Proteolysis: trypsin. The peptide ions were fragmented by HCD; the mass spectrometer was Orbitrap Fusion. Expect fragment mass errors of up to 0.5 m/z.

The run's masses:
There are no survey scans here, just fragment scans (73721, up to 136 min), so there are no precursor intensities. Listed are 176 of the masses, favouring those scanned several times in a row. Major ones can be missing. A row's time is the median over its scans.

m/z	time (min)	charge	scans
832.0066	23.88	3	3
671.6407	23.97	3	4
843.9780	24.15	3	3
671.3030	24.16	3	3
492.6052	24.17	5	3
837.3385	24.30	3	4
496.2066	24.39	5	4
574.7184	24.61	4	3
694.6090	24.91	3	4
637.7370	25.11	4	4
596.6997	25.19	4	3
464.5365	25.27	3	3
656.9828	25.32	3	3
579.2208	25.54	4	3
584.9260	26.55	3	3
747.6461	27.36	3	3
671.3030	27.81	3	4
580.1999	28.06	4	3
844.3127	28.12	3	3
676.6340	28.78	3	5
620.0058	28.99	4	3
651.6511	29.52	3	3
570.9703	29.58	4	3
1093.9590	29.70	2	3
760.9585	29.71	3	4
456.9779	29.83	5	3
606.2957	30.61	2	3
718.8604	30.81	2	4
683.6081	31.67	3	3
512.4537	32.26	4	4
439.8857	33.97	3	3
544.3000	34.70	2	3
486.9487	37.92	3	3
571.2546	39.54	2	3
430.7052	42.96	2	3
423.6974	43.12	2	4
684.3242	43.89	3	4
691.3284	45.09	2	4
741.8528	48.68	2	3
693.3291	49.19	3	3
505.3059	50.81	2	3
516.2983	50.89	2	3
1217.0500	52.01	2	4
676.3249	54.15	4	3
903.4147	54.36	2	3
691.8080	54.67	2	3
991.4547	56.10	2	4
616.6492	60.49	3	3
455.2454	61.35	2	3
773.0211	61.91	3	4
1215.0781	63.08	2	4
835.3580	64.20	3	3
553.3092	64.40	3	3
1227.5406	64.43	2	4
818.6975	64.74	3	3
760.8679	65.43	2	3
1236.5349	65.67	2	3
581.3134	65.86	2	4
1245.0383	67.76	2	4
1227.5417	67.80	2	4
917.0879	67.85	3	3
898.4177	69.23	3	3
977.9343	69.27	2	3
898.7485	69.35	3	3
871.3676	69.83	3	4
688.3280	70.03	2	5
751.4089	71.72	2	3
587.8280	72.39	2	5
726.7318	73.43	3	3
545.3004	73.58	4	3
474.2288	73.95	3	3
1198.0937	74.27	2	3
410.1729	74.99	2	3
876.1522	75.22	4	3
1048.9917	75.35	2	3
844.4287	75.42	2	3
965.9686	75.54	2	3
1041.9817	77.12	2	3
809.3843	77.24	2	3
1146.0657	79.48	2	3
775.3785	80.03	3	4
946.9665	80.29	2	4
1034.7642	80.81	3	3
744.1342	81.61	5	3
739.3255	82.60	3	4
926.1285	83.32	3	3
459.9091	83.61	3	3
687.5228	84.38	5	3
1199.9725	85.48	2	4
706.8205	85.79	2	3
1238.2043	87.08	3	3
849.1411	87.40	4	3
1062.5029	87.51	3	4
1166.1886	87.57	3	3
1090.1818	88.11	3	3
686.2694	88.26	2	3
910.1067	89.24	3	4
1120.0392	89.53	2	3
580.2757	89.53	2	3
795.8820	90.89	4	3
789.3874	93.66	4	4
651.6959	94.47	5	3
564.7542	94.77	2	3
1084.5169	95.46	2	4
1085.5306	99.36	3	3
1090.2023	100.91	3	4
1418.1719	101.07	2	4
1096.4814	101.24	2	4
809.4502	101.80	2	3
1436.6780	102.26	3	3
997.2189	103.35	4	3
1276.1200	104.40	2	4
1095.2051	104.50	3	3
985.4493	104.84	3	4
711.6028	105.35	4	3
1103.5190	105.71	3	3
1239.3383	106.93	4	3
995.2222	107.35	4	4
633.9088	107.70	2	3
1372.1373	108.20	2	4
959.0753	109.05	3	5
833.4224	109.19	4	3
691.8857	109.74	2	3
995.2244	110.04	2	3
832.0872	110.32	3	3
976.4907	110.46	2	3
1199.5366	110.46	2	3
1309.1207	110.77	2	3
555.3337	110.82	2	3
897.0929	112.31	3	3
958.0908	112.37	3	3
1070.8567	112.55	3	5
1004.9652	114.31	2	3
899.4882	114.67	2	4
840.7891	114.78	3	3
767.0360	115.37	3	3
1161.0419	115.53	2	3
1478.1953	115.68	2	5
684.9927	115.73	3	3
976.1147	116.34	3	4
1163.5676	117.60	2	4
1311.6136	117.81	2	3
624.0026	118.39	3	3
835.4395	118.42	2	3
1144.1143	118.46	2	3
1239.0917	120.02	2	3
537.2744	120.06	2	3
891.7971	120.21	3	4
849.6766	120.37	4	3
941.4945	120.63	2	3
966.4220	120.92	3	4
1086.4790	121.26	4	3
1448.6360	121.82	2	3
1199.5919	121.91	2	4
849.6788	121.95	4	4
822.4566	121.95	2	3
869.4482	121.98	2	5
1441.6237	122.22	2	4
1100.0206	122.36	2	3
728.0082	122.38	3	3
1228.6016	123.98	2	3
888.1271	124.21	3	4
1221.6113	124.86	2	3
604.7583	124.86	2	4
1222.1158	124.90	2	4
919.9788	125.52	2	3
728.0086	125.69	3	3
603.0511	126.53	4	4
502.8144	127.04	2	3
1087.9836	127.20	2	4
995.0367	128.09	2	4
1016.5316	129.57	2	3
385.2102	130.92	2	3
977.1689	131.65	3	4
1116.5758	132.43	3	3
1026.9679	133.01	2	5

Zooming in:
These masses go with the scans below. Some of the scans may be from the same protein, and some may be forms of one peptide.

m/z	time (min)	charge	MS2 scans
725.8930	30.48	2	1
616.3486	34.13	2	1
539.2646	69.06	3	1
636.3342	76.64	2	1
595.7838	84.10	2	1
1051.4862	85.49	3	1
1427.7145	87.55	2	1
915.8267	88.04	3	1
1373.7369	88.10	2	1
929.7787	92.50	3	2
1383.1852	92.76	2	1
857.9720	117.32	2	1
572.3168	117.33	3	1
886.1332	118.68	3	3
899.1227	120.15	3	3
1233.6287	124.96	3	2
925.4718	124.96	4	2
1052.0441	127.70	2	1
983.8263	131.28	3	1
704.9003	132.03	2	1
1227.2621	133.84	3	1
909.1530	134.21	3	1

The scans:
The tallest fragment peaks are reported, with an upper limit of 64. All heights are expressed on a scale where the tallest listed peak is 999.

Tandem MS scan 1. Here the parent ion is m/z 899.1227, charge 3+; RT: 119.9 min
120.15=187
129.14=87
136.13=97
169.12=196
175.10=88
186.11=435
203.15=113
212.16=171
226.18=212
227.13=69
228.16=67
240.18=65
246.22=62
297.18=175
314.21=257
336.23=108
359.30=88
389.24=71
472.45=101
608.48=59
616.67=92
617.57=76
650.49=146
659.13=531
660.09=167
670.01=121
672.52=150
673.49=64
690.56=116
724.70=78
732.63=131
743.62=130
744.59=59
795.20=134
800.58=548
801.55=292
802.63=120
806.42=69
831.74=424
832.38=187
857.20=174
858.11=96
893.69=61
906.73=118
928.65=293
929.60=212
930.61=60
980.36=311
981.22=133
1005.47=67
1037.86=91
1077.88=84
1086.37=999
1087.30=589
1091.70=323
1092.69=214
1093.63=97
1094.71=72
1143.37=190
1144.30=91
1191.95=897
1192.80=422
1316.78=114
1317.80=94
Peptide call: GQQPNPDFVLNFPQYQGASILLAR and a sodium ion in place of a proton (+21.982 Da), position not fixed by the fragments
Match confidence: 90%
Annotation:
mz,ion
120.15,F immonium
136.13,Y immonium
169.12,b(2)-NH3
175.10,y(1)
186.11,b(2)
246.22,y(2)
297.18,b(3)-NH3
314.21,b(3)
359.30,y(3)
472.45,y(4)
659.13,y(12)++
672.52,y(6)
673.49,y(6) M+1
690.56,b(12)++
732.63,y(13)++
743.62,y(7)
744.59,y(7) M+1
800.58,y(8)
801.55,y(8) M+1
928.65,y(9)
929.60,y(9) M+1
1005.47,b(9)
1037.86,y(18)++
1086.37,y(19)++
1091.70,y(10)
1092.69,y(10) M+1
1143.37,y(20)++
1191.95,y(21)++
1316.78,y(12)
1317.80,y(12) M+1

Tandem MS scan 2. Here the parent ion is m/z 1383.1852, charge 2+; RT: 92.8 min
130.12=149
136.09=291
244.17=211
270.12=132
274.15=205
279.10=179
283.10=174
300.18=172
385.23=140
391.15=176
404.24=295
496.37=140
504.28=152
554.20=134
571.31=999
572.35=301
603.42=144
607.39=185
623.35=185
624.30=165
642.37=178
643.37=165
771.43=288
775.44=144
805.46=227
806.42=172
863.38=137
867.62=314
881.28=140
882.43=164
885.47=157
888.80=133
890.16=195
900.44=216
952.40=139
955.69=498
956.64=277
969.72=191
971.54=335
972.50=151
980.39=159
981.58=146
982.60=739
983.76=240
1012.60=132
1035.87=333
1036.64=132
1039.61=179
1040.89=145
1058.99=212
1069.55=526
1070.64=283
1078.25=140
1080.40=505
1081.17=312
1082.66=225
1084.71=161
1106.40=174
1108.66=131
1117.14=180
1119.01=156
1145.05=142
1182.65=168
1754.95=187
Peptide call: EALEKAEEAGVDLVEISPNAEPPVCR
Match confidence: 90%
Annotation:
mz,ion
571.31,y(5) or b(5)
642.37,b(6)
771.43,y(7) or b(7)
882.43,b(8)-H2O
885.47,y(8)
900.44,b(8)
971.54,b(9)
972.50,b(9) M+1
982.60,y(9)
983.76,y(9) M+1
1069.55,y(10)
1070.64,y(10) M+1
1182.65,y(11)

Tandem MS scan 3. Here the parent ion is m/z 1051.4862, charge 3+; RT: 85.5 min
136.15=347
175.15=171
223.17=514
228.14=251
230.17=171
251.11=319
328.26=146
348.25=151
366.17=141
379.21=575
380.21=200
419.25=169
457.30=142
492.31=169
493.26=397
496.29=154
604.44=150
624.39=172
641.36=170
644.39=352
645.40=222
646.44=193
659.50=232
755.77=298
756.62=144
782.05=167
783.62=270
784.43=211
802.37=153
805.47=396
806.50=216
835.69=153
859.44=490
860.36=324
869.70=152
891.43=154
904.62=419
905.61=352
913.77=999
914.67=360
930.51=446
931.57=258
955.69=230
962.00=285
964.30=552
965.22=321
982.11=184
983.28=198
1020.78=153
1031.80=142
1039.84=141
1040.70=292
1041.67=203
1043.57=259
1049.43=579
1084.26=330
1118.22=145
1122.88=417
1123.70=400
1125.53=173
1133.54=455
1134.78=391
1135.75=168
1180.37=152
Peptide call: SYQLTAEDFGLTPYHQ(deam)EQLAGGTPEENR
Match confidence: 45%
Could also be: SYQLTAEDFGLTPYHQEQ(deam)LAGGTPEENR (confidence 45%)
The fragments leave the site open.
Annotation (best match):
mz,ion
136.15,Y immonium
175.15,y(1)
223.17,a(2)
251.11,b(2)
379.21,b(3)
380.21,b(3) M+1
492.31,b(4)
644.39,y(5)
802.37,y(7)
859.44,y(8)
860.36,y(8) M+1
891.43,b(8)-NH3
913.77,y(16)++
930.51,y(9)
931.57,y(9) M+1
964.30,y(17)++
1040.70,y(19)-H2O++
1043.57,y(10)
1049.43,y(19)++
1122.88,y(20)++

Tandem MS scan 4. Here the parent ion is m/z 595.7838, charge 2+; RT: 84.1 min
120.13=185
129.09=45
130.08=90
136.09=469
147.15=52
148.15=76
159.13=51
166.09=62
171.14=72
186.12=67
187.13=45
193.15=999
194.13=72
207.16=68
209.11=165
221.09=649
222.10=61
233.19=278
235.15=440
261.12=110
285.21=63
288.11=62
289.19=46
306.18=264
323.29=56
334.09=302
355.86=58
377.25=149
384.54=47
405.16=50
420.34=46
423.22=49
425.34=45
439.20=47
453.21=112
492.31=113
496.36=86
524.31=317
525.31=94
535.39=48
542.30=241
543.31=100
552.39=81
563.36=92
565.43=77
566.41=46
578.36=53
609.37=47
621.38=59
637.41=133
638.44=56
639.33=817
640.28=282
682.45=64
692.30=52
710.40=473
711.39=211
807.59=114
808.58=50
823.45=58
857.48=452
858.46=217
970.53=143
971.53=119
Peptide call: GYLFAPHAWE
Match confidence: 99%
Annotation:
mz,ion
120.13,F immonium
130.08,y(1)-H2O
136.09,Y immonium
148.15,y(1)
159.13,W immonium
193.15,a(2)
221.09,b(2)
306.18,a(3)
334.09,y(2)
355.86,y(6)++
405.16,y(3)
453.21,a(4)
524.31,y(4)-H2O or a(5)
542.30,y(4)
543.31,y(4) M+1
552.39,b(5)
639.33,y(5)
640.28,y(5) M+1
692.30,y(6)-H2O
710.40,y(6)
711.39,y(6) M+1
857.48,y(7)
858.46,y(7) M+1
970.53,y(8)

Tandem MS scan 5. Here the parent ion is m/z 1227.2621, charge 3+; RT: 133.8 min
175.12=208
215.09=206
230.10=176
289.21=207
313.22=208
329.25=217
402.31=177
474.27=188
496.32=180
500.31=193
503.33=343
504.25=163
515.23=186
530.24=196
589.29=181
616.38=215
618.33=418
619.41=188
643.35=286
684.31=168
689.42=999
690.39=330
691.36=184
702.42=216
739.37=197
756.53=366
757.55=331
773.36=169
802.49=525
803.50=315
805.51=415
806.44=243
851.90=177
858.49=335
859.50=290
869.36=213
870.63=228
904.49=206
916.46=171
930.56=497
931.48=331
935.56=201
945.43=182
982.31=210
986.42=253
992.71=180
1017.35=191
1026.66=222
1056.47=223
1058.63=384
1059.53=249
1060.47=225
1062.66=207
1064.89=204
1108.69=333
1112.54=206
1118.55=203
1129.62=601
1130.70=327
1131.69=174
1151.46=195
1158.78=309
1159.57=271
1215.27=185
Peptide call: ELPSQFGVGNTLNLQLNDEDFSMAQQIADTINR picked at isotope +1
Match confidence: 80%
Could also be: anything else (confidence 20%)
Annotation:
mz,ion
175.12,y(1)
289.21,y(2)
402.31,y(3)
503.33,y(4)
618.33,y(5)
619.41,y(5) M+1
684.31,b(6)-H2O
689.42,y(6)
690.39,y(6) M+1
702.42,b(6)
802.49,y(7)
803.50,y(7) M+1
805.51,y(14)++
858.49,b(8)
904.49,b(17)-H2O++
930.56,y(8)
931.48,y(8) M+1
1026.66,b(19)-H2O++
1058.63,y(9)
1059.53,y(9) M+1
1112.54,b(11)-H2O or y(10)-NH3
1129.62,y(10)

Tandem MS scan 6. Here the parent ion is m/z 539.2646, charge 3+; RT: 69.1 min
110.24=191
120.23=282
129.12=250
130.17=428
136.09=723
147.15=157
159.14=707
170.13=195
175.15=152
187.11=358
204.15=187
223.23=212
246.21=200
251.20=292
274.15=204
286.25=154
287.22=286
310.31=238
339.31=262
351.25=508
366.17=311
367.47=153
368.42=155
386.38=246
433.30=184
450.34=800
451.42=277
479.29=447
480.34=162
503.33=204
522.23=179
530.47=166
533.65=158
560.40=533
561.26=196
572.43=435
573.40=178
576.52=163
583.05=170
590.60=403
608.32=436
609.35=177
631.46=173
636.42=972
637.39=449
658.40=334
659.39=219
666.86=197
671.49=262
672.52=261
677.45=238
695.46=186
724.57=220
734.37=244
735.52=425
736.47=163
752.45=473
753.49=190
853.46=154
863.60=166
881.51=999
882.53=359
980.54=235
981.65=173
Peptide call: HLDLESGEVWVM(ox)GK
Match confidence: 95%
Annotation:
mz,ion
110.24,H immonium
130.17,y(1)-NH3
147.15,y(1)
159.14,W immonium
204.15,y(2)
223.23,a(2)
251.20,b(2)
351.25,y(3)
366.17,b(3)
450.34,y(4)
451.42,y(4) M+1
479.29,b(4)
480.34,b(4) M+1
533.65,prec-H2O+++
608.32,b(5)
609.35,b(5) M+1
636.42,y(5)
637.39,y(5) M+1
677.45,b(6)-H2O
695.46,b(6)
735.52,y(6) or b(13)++
752.45,b(7)
753.49,b(7) M+1
881.51,b(8)
882.53,b(8) M+1
980.54,b(9)
981.65,b(9) M+1

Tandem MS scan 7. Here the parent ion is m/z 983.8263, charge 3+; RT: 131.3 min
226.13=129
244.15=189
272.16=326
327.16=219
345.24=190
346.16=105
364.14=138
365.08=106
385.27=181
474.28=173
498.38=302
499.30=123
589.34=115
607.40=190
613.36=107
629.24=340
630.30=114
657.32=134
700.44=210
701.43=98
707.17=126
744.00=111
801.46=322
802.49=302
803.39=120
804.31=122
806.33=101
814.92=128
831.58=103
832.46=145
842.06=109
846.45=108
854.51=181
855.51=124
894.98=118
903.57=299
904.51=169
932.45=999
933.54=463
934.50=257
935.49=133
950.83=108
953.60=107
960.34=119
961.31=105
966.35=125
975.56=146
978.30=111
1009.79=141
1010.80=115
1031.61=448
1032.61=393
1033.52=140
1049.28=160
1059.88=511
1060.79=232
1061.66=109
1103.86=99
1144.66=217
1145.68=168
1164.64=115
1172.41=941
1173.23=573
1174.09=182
Peptide call: SGVTFDPQPALQQGELDLVMTSDILPR with a sodium ion in place of a proton (+21.982 Da); the site is not settled
Match confidence: 90%
Annotation:
mz,ion
226.13,b(3)-H2O
244.15,b(3)
272.16,y(2)
327.16,b(4)-H2O
345.24,b(4)
385.27,y(3)
474.28,b(5)-H2O
498.38,y(4)
499.30,y(4) M+1
607.40,b(6)
613.36,y(5)
700.44,y(6)
701.43,y(6) M+1
801.46,y(7)
832.46,b(8)
903.57,b(17)++
932.45,y(8)
933.54,y(8) M+1
975.56,y(17)++
1009.79,b(19)++
1031.61,y(9)
1059.88,y(19)++
1144.66,y(10)
1145.68,y(10) M+1
1172.41,y(21)++

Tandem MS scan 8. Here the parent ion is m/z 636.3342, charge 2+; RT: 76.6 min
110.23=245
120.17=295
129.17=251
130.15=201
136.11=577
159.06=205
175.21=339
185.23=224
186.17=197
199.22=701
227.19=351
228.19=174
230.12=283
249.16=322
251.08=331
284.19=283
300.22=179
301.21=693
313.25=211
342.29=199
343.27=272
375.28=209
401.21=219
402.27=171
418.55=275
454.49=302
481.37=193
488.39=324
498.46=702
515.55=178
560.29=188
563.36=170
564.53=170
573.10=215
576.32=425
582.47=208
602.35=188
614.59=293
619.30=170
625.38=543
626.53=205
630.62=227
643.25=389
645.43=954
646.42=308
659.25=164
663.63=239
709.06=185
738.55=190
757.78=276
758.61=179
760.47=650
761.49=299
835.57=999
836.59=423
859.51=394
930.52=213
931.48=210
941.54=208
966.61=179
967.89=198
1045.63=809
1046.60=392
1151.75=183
Peptide call: ILDAVDFPPER
Match confidence: 99%
Annotation:
mz,ion
120.17,F immonium
175.21,y(1)
199.22,a(2)
227.19,b(2)
342.29,b(3)
401.21,y(3)
481.37,y(4)-NH3
498.46,y(4)
645.43,y(5)
646.42,y(5) M+1
760.47,y(6)
761.49,y(6) M+1
859.51,y(7)
930.52,y(8)
1045.63,y(9)
1046.60,y(9) M+1

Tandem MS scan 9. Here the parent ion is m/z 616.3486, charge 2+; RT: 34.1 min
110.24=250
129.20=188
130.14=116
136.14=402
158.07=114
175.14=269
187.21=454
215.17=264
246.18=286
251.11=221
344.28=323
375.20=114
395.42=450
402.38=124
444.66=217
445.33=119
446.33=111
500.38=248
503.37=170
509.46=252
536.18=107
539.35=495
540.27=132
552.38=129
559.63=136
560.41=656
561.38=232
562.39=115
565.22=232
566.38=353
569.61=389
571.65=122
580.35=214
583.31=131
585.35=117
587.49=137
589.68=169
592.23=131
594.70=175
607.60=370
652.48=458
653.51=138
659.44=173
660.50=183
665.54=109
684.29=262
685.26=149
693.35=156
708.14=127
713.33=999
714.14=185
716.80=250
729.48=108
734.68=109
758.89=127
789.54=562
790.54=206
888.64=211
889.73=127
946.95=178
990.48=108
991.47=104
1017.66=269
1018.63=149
Peptide call: TLEVHIHNLR
Match confidence: 99%
Annotation:
mz,ion
110.24,H immonium
175.14,y(1)
187.21,a(2)
215.17,b(2)
344.28,b(3)
395.42,y(6)++
402.38,y(3)
509.46,y(8)++
539.35,y(4)
540.27,y(4) M+1
552.38,a(5)
580.35,b(5)
607.60,prec-H2O++
652.48,y(5)
653.51,y(5) M+1
789.54,y(6)
790.54,y(6) M+1
888.64,y(7)
889.73,y(7) M+1
1017.66,y(8)
1018.63,y(8) M+1

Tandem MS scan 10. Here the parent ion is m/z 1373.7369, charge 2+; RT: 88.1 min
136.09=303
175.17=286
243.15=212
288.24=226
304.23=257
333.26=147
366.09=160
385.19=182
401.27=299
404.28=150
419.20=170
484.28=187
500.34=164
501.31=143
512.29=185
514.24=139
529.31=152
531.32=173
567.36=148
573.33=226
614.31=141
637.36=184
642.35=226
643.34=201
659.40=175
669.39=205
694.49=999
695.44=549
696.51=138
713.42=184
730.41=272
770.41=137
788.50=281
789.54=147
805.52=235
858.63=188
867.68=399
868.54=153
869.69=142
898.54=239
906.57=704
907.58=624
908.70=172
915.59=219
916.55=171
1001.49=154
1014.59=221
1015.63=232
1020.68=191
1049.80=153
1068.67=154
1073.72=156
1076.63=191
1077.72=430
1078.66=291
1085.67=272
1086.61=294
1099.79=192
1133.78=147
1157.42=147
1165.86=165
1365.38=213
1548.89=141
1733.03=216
Peptide call: FVGINQAGQVALLQ(deam)TQGNPDGHVILR
Match confidence: 45%
Could also be: FVGINQAGQVALLQTQ(deam)GNPDGHVILR (confidence 35%); FVGINQAGQVALLQTQGN(deam)PDGHVILR (confidence 15%)
The fragments leave the site open.
Annotation (best match):
mz,ion
175.17,y(1)
288.24,y(2)
304.23,b(3)
401.27,y(3)
500.34,y(4)
514.24,b(5)-NH3
531.32,b(5)
637.36,y(5)
642.35,b(6)-NH3
659.40,b(6)
694.49,y(6)
695.44,y(6) M+1
713.42,b(7)-NH3
730.41,b(7)
770.41,b(8)-NH3
898.54,b(9)-NH3
906.57,y(8)
915.59,b(9)
1014.59,b(10)
1020.68,y(9)
1068.67,b(11)-NH3
1077.72,y(10)
1078.66,y(10) M+1
1085.67,b(11)
1099.79,y(21)-H2O++
1165.86,y(22)++
1548.89,y(14)
1733.03,y(16)

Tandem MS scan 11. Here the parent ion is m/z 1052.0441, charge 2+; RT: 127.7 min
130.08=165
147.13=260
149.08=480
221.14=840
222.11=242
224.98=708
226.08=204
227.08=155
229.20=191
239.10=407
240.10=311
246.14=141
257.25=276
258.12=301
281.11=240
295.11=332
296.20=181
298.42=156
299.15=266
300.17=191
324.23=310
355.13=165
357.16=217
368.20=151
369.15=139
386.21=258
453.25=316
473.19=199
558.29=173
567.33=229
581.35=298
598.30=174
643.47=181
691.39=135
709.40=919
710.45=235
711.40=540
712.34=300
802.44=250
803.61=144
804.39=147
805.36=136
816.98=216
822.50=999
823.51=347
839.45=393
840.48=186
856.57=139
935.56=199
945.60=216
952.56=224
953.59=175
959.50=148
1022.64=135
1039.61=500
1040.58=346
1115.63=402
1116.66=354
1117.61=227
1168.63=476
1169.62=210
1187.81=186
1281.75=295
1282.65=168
Peptide call: (pyro)-QLVEQQILESIQGSGTYVK
Match confidence: 90%
Annotation:
mz,ion
130.08,y(1)-NH3
147.13,y(1)
229.20,y(2)-NH3
246.14,y(2)
324.23,b(3)
453.25,b(4)
567.33,y(5)
581.35,b(5)
691.39,b(6)-H2O
709.40,b(6)
710.45,b(6) M+1
711.40,y(7)
712.34,y(7) M+1
804.39,b(7)-H2O
822.50,b(7)
823.51,b(7) M+1
839.45,y(8)
840.48,y(8) M+1
935.56,b(8)
952.56,y(9)
1039.61,y(10)
1040.58,y(10) M+1
1168.63,y(11)
1169.62,y(11) M+1
1281.75,y(12)
1282.65,y(12) M+1

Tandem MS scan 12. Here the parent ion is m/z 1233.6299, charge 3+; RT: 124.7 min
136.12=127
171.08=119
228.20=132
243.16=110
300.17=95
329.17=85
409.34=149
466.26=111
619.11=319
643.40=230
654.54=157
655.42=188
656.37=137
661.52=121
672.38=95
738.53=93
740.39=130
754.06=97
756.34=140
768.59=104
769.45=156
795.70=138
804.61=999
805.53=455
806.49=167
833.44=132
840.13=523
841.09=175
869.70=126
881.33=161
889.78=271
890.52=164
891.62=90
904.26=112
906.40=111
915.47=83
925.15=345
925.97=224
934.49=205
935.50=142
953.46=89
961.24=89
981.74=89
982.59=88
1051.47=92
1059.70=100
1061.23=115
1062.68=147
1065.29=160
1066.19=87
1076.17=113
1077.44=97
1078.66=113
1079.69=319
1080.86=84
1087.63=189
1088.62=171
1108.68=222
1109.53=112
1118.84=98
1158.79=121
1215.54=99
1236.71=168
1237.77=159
Peptide call: TPPLGPQDQPDYLNAAVALETSLAPEELLNHTQR
Match confidence: 90%
Annotation:
mz,ion
136.12,Y immonium
409.34,b(4)
466.26,b(5)
619.11,y(10)++
654.54,y(11)++
655.42,y(5)
768.59,y(6)
804.61,b(15)++
840.13,b(16)++
869.70,y(15)++
889.78,b(17)++
890.52,y(24)+++
925.15,b(18)++
934.49,b(9)
935.50,b(9) M+1
981.74,b(19)++
1087.63,b(21)-H2O++
1236.71,y(10)
1237.77,y(10) M+1

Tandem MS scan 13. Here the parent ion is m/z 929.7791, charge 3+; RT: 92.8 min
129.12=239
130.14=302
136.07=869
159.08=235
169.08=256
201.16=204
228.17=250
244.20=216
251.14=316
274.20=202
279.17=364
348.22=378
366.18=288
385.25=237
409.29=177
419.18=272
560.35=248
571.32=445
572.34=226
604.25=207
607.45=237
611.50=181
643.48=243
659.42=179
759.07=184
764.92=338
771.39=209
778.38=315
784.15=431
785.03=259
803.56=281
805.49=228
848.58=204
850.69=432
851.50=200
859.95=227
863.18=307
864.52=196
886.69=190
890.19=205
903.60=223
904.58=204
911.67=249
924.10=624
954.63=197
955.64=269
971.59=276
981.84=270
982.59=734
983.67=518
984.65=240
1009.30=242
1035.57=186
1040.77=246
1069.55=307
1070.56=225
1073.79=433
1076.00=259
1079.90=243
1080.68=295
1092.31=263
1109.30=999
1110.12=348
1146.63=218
Peptide call: EALEKAEEAGVDLVEISPNAEPPVCR + a sodium ion in place of a proton (+21.982 Da) (site open)
Match confidence: 40%
Could also be: anything else (confidence 60%)
Annotation:
mz,ion
201.16,b(2)
571.32,y(5) or b(5)
771.39,y(7) or b(7)
803.56,b(15)++
859.95,b(16)++
863.18,y(24)+++
903.60,b(17)++
924.10,prec-H2O+++
971.59,b(9)
982.59,y(9)
983.67,y(9) M+1
1009.30,y(19)++ or b(19)++
1035.57,b(20)-H2O++
1069.55,y(10)
1070.56,y(10) M+1
1073.79,y(20)++
1109.30,y(21)++ or b(21)++

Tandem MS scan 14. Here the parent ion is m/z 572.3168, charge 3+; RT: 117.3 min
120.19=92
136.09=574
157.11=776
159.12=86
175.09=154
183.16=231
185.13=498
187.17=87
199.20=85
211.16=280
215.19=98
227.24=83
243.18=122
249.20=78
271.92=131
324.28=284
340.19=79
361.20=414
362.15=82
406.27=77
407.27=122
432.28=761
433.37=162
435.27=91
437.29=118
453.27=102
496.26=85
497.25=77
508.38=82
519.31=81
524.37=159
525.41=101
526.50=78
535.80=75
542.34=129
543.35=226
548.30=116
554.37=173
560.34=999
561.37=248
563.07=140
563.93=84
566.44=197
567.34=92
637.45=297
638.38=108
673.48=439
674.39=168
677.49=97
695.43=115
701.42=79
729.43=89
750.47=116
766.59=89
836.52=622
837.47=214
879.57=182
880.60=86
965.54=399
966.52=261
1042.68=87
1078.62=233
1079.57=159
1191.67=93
Peptide call: AIEPLLLEYLQAGER
Match confidence: 99%
Annotation:
mz,ion
136.09,Y immonium
157.11,a(2) or y(1)-H2O
175.09,y(1)
185.13,b(2)
361.20,y(3)
362.15,y(3) M+1
432.28,y(4)
433.37,y(4) M+1
524.37,b(5)
542.34,y(5)-H2O
543.35,y(5)-NH3
560.34,y(5)
561.37,y(5) M+1
566.44,prec-H2O+++
637.45,b(6)
638.38,b(6) M+1
673.48,y(6)
674.39,y(6) M+1
701.42,y(12)++
750.47,b(7)
836.52,y(7)
837.47,y(7) M+1
879.57,b(8)
880.60,b(8) M+1
965.54,y(8)
966.52,y(8) M+1
1042.68,b(9)
1078.62,y(9)
1079.57,y(9) M+1
1191.67,y(10)

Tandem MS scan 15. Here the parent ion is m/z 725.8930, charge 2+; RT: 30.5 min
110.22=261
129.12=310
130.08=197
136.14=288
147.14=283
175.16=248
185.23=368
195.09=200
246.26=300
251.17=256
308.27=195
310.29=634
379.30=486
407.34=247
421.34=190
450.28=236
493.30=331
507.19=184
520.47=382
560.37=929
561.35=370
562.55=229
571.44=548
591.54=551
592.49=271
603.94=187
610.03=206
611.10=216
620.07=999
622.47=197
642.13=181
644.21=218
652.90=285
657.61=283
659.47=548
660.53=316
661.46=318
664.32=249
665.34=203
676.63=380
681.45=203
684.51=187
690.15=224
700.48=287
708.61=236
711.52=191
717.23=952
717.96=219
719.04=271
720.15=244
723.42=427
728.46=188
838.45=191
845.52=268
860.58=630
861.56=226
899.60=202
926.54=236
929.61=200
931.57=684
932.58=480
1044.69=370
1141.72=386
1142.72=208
Peptide call: VIGHLAHGNLEYK
Match confidence: 99%
Annotation:
mz,ion
110.22,H immonium
129.12,y(1)-H2O
136.14,Y immonium
147.14,y(1)
185.23,a(2)
310.29,y(2)
407.34,b(4)
421.34,y(3)-H2O
520.47,b(5)
571.44,b(11)++
591.54,b(6) or y(10)++
611.10,y(11)-H2O++
620.07,y(11)++
676.63,y(12)++
717.23,prec-H2O++
723.42,y(6)
728.46,b(7)
860.58,y(7)
861.56,y(7) M+1
899.60,b(9)
931.57,y(8)
932.58,y(8) M+1
1044.69,y(9)
1141.72,b(11)
1142.72,b(11) M+1

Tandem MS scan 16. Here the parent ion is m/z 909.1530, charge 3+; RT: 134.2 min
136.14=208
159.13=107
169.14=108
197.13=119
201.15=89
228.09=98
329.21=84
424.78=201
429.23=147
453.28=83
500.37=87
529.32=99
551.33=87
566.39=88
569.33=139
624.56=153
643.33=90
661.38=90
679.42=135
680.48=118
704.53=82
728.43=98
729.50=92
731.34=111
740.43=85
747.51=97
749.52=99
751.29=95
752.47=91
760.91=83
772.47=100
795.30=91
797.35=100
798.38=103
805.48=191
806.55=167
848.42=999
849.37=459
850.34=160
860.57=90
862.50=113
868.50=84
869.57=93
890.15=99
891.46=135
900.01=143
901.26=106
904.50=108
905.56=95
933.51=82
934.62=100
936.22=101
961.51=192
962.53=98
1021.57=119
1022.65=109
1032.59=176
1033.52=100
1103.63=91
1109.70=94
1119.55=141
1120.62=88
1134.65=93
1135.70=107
Peptide call: SLGPDVPELIILPVYSALPSEMQTR
Match confidence: 90%
Annotation:
mz,ion
136.14,Y immonium
201.15,b(2)
424.78,y(7)++
551.33,b(6)-H2O
569.33,b(6)
624.56,b(12)++
751.29,y(6)
848.42,y(7)
849.37,y(7) M+1
961.51,y(8)
962.53,y(8) M+1
1021.57,b(10)
1032.59,y(9)
1033.52,y(9) M+1
1119.55,y(10)
1120.62,y(10) M+1
1134.65,b(11)

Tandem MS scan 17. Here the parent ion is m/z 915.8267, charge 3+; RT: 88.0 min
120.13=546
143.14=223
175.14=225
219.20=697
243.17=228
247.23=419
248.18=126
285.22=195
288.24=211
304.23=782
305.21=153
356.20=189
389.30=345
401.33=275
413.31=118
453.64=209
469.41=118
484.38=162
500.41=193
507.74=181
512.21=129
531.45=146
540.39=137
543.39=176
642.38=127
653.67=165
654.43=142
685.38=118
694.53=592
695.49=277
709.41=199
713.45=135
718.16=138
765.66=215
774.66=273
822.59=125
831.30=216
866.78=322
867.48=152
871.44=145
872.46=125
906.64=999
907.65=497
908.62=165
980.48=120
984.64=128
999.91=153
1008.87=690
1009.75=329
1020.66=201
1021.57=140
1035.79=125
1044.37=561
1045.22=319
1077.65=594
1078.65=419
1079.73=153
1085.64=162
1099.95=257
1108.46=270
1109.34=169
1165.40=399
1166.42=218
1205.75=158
Peptide call: FVGINQAGQVALLQTQGNPDGHVILR
Match confidence: 99%
Annotation:
mz,ion
120.13,F immonium
175.14,y(1)
219.20,a(2)
247.23,b(2)
288.24,y(2)
304.23,b(3)
389.30,a(4)
401.33,y(3)
500.41,y(4)
531.45,b(5)
642.38,b(6)-NH3
694.53,y(6)
695.49,y(6) M+1
713.45,b(7)-NH3
718.16,y(13)++
765.66,y(14)-H2O++
774.66,y(14)++
831.30,y(15)++
866.78,y(16)++
906.64,y(8)
907.65,y(8) M+1
1008.87,y(19)++
1020.66,y(9)
1021.57,y(9) M+1
1044.37,y(20)++
1077.65,y(10)
1078.65,y(10) M+1
1085.64,b(11)
1108.46,y(21)++
1165.40,y(22)++
1205.75,y(11)

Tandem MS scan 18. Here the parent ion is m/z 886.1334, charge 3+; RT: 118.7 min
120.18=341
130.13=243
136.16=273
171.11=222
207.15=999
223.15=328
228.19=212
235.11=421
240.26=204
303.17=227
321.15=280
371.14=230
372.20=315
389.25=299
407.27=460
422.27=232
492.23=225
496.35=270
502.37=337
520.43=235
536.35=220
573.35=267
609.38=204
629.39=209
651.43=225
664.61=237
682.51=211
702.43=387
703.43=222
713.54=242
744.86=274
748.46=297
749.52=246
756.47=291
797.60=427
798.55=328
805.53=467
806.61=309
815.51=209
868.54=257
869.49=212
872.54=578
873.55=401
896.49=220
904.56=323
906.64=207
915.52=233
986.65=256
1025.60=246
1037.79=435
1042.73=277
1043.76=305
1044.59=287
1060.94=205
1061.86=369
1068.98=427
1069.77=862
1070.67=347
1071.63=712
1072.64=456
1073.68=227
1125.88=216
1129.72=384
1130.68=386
Peptide call: SFGDIPLVHGM(ox)PFISGIGIEALQNK
Match confidence: 65%
Could also be: anything else (confidence 35%)
Annotation:
mz,ion
120.18,F immonium
130.13,y(1)-NH3
207.15,a(2)
235.11,b(2)
389.25,y(3)
407.27,b(4)
502.37,y(4)
520.43,b(5)
573.35,y(5)
702.43,y(6)
703.43,y(6) M+1
815.51,y(7)
872.54,y(8)
873.55,y(8) M+1
1025.60,y(10)-NH3
1042.73,y(10) or b(20)++
1125.88,y(21)++ or b(22)-H2O++
1129.72,y(11)

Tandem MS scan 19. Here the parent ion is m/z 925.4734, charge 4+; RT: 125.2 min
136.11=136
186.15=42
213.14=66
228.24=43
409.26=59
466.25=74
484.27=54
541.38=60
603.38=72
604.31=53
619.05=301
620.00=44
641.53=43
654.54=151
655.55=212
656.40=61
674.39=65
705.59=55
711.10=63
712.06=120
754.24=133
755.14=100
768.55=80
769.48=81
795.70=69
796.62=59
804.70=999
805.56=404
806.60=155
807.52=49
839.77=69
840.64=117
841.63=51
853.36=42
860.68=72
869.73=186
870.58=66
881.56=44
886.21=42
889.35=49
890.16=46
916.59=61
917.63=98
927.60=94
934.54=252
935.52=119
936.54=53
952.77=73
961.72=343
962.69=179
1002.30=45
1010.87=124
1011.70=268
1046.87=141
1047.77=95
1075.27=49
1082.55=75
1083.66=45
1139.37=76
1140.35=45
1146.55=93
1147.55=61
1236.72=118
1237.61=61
The same neutral mass as scan 12, at another charge. Recurring here: scan 12's b(9), b(15)++, y(5), y(6), y(10), y(10)++, y(11)++ and y(15)++.
Peptide call: TPPLGPQDQPDYLNAAVALETSLAPEELLNHTQR
Match confidence: 99%
Annotation:
mz,ion
136.11,Y immonium
409.26,b(4)
466.25,b(5)
541.38,y(4)
619.05,y(10)++
654.54,y(11)++
655.55,y(5)
656.40,y(5) M+1
711.10,y(12)++
712.06,b(13)++
768.55,y(6)
804.70,b(15)++
869.73,y(15)++
881.56,y(7)
917.63,b(9)-NH3
934.54,b(9)
935.52,b(9) M+1
961.72,y(17)++
1010.87,y(8) or y(18)++
1046.87,y(19)++
1139.37,y(21)++
1146.55,b(11)
1147.55,b(11) M+1
1236.72,y(10)
1237.61,y(10) M+1

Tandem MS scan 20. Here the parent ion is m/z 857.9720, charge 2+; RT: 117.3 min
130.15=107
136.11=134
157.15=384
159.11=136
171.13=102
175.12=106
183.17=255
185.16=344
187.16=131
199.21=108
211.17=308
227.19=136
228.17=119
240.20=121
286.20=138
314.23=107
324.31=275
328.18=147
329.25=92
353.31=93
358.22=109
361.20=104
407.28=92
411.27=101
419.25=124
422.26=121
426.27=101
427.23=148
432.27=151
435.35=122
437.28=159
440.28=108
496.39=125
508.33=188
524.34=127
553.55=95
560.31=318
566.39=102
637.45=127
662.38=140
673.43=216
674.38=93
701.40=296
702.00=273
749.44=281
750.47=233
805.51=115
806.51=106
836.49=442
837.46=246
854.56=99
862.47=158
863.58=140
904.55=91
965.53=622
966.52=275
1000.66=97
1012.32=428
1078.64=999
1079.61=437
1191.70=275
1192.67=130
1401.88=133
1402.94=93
The same neutral mass as scan 14, at another charge and at about the same time. Recurring here: that scan's y(4), y(5), y(6), y(7), y(8), y(9), y(10) and y(12)++.
Peptide call: AIEPLLLEYLQAGER
Match confidence: 99%
Annotation:
mz,ion
136.11,Y immonium
157.15,a(2)
175.12,y(1)
185.16,b(2)
286.20,a(3) or y(2)-H2O
314.23,b(3)
361.20,y(3)
411.27,b(4)
432.27,y(4)
496.39,a(5)
524.34,b(5)
560.31,y(5)
637.45,b(6)
673.43,y(6)
674.38,y(6) M+1
701.40,y(12)++
836.49,y(7)
837.46,y(7) M+1
965.53,y(8)
966.52,y(8) M+1
1078.64,y(9)
1079.61,y(9) M+1
1191.70,y(10)
1192.67,y(10) M+1
1401.88,y(12)
1402.94,y(12) M+1

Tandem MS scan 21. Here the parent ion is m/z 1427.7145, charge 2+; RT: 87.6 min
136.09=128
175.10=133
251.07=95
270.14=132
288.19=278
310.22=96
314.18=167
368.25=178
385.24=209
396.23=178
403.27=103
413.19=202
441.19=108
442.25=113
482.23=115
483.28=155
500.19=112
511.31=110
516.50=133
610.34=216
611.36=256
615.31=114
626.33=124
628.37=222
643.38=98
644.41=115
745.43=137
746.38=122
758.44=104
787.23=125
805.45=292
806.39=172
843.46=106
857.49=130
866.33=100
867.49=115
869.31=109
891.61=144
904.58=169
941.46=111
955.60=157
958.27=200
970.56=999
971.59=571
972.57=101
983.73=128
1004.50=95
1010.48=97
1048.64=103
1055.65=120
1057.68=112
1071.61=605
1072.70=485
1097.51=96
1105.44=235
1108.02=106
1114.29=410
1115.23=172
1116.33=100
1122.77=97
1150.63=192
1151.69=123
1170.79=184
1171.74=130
Peptide call: QANVSQPDTPFGGGQTVVTPQTQIDLR
Match confidence: 99%
Annotation:
mz,ion
175.10,y(1)
270.14,y(2)-H2O
288.19,y(2)
314.18,b(3)
385.24,a(4) or y(3)-H2O
396.23,b(4)-NH3
403.27,y(3)
413.19,b(4)
482.23,b(5)-H2O
483.28,b(5)-NH3
500.19,b(5)
610.34,b(6)-H2O
611.36,b(6)-NH3
628.37,b(6)
644.41,y(5)
745.43,y(6)
941.46,b(9)
970.56,y(8)
971.59,y(8) M+1
1010.48,a(10)
1071.61,y(9)
1072.70,y(9) M+1
1114.29,y(21)++
1170.79,y(10)
1171.74,y(10) M+1

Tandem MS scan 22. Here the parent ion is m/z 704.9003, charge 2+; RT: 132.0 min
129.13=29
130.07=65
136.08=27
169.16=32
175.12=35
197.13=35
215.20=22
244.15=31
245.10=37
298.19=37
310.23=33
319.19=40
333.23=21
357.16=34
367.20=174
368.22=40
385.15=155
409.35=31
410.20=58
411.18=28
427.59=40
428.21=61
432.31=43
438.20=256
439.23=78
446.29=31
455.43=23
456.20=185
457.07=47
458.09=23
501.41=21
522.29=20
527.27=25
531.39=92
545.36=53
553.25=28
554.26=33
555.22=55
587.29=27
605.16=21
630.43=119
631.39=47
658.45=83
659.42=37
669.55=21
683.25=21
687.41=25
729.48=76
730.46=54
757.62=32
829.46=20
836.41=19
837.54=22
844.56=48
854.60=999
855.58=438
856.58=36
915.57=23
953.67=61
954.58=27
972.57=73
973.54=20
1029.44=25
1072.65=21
Peptide call: (pyro)-QWSAVPVIVLSAR
Match confidence: 99%
Annotation:
mz,ion
175.12,y(1)
298.19,b(2)
333.23,y(3)
357.16,a(3)
367.20,b(3)-H2O
385.15,b(3)
438.20,b(4)-H2O
446.29,y(4)
456.20,b(4)
457.07,b(4) M+1
545.36,y(5)
555.22,b(5)
658.45,y(6)
659.42,y(6) M+1
757.62,y(7)
837.54,y(8)-NH3
854.60,y(8)
855.58,y(8) M+1
953.67,y(9)
954.58,y(9) M+1

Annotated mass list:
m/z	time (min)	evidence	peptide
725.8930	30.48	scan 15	VIGHLAHGNLEYK
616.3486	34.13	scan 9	TLEVHIHNLR
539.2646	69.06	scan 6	HLDLESGEVWVM(ox)GK
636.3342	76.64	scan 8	ILDAVDFPPER
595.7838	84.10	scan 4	GYLFAPHAWE
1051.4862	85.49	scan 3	SYQLTAEDFGLTPYHQ(deam)EQLAGGTPEENR (site uncertain)
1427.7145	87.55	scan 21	QANVSQPDTPFGGGQTVVTPQTQIDLR
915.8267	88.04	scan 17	FVGINQAGQVALLQTQGNPDGHVILR
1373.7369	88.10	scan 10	FVGINQAGQVALLQ(deam)TQGNPDGHVILR (site uncertain)
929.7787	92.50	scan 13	EALEKAEEAGVDLVEISPNAEPPVCR + a sodium ion in place of a proton (+21.982 Da) (site open) (only a guess)
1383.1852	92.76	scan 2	EALEKAEEAGVDLVEISPNAEPPVCR
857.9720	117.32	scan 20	AIEPLLLEYLQAGER
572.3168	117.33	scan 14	AIEPLLLEYLQAGER
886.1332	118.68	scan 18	SFGDIPLVHGM(ox)PFISGIGIEALQNK (uncertain)
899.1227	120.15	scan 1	GQQPNPDFVLNFPQYQGASILLAR with a sodium ion in place of a proton (+21.982 Da); the site is not settled
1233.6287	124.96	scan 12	TPPLGPQDQPDYLNAAVALETSLAPEELLNHTQR
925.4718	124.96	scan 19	TPPLGPQDQPDYLNAAVALETSLAPEELLNHTQR
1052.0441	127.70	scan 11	(pyro)-QLVEQQILESIQGSGTYVK
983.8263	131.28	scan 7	SGVTFDPQPALQQGELDLVMTSDILPR plus a sodium ion in place of a proton (+21.982 Da), site not determined
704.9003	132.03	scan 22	(pyro)-QWSAVPVIVLSAR
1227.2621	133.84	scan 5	ELPSQFGVGNTLNLQLNDEDFSMAQQIADTINR picked at isotope +1 (uncertain)
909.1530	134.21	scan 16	SLGPDVPELIILPVYSALPSEMQTR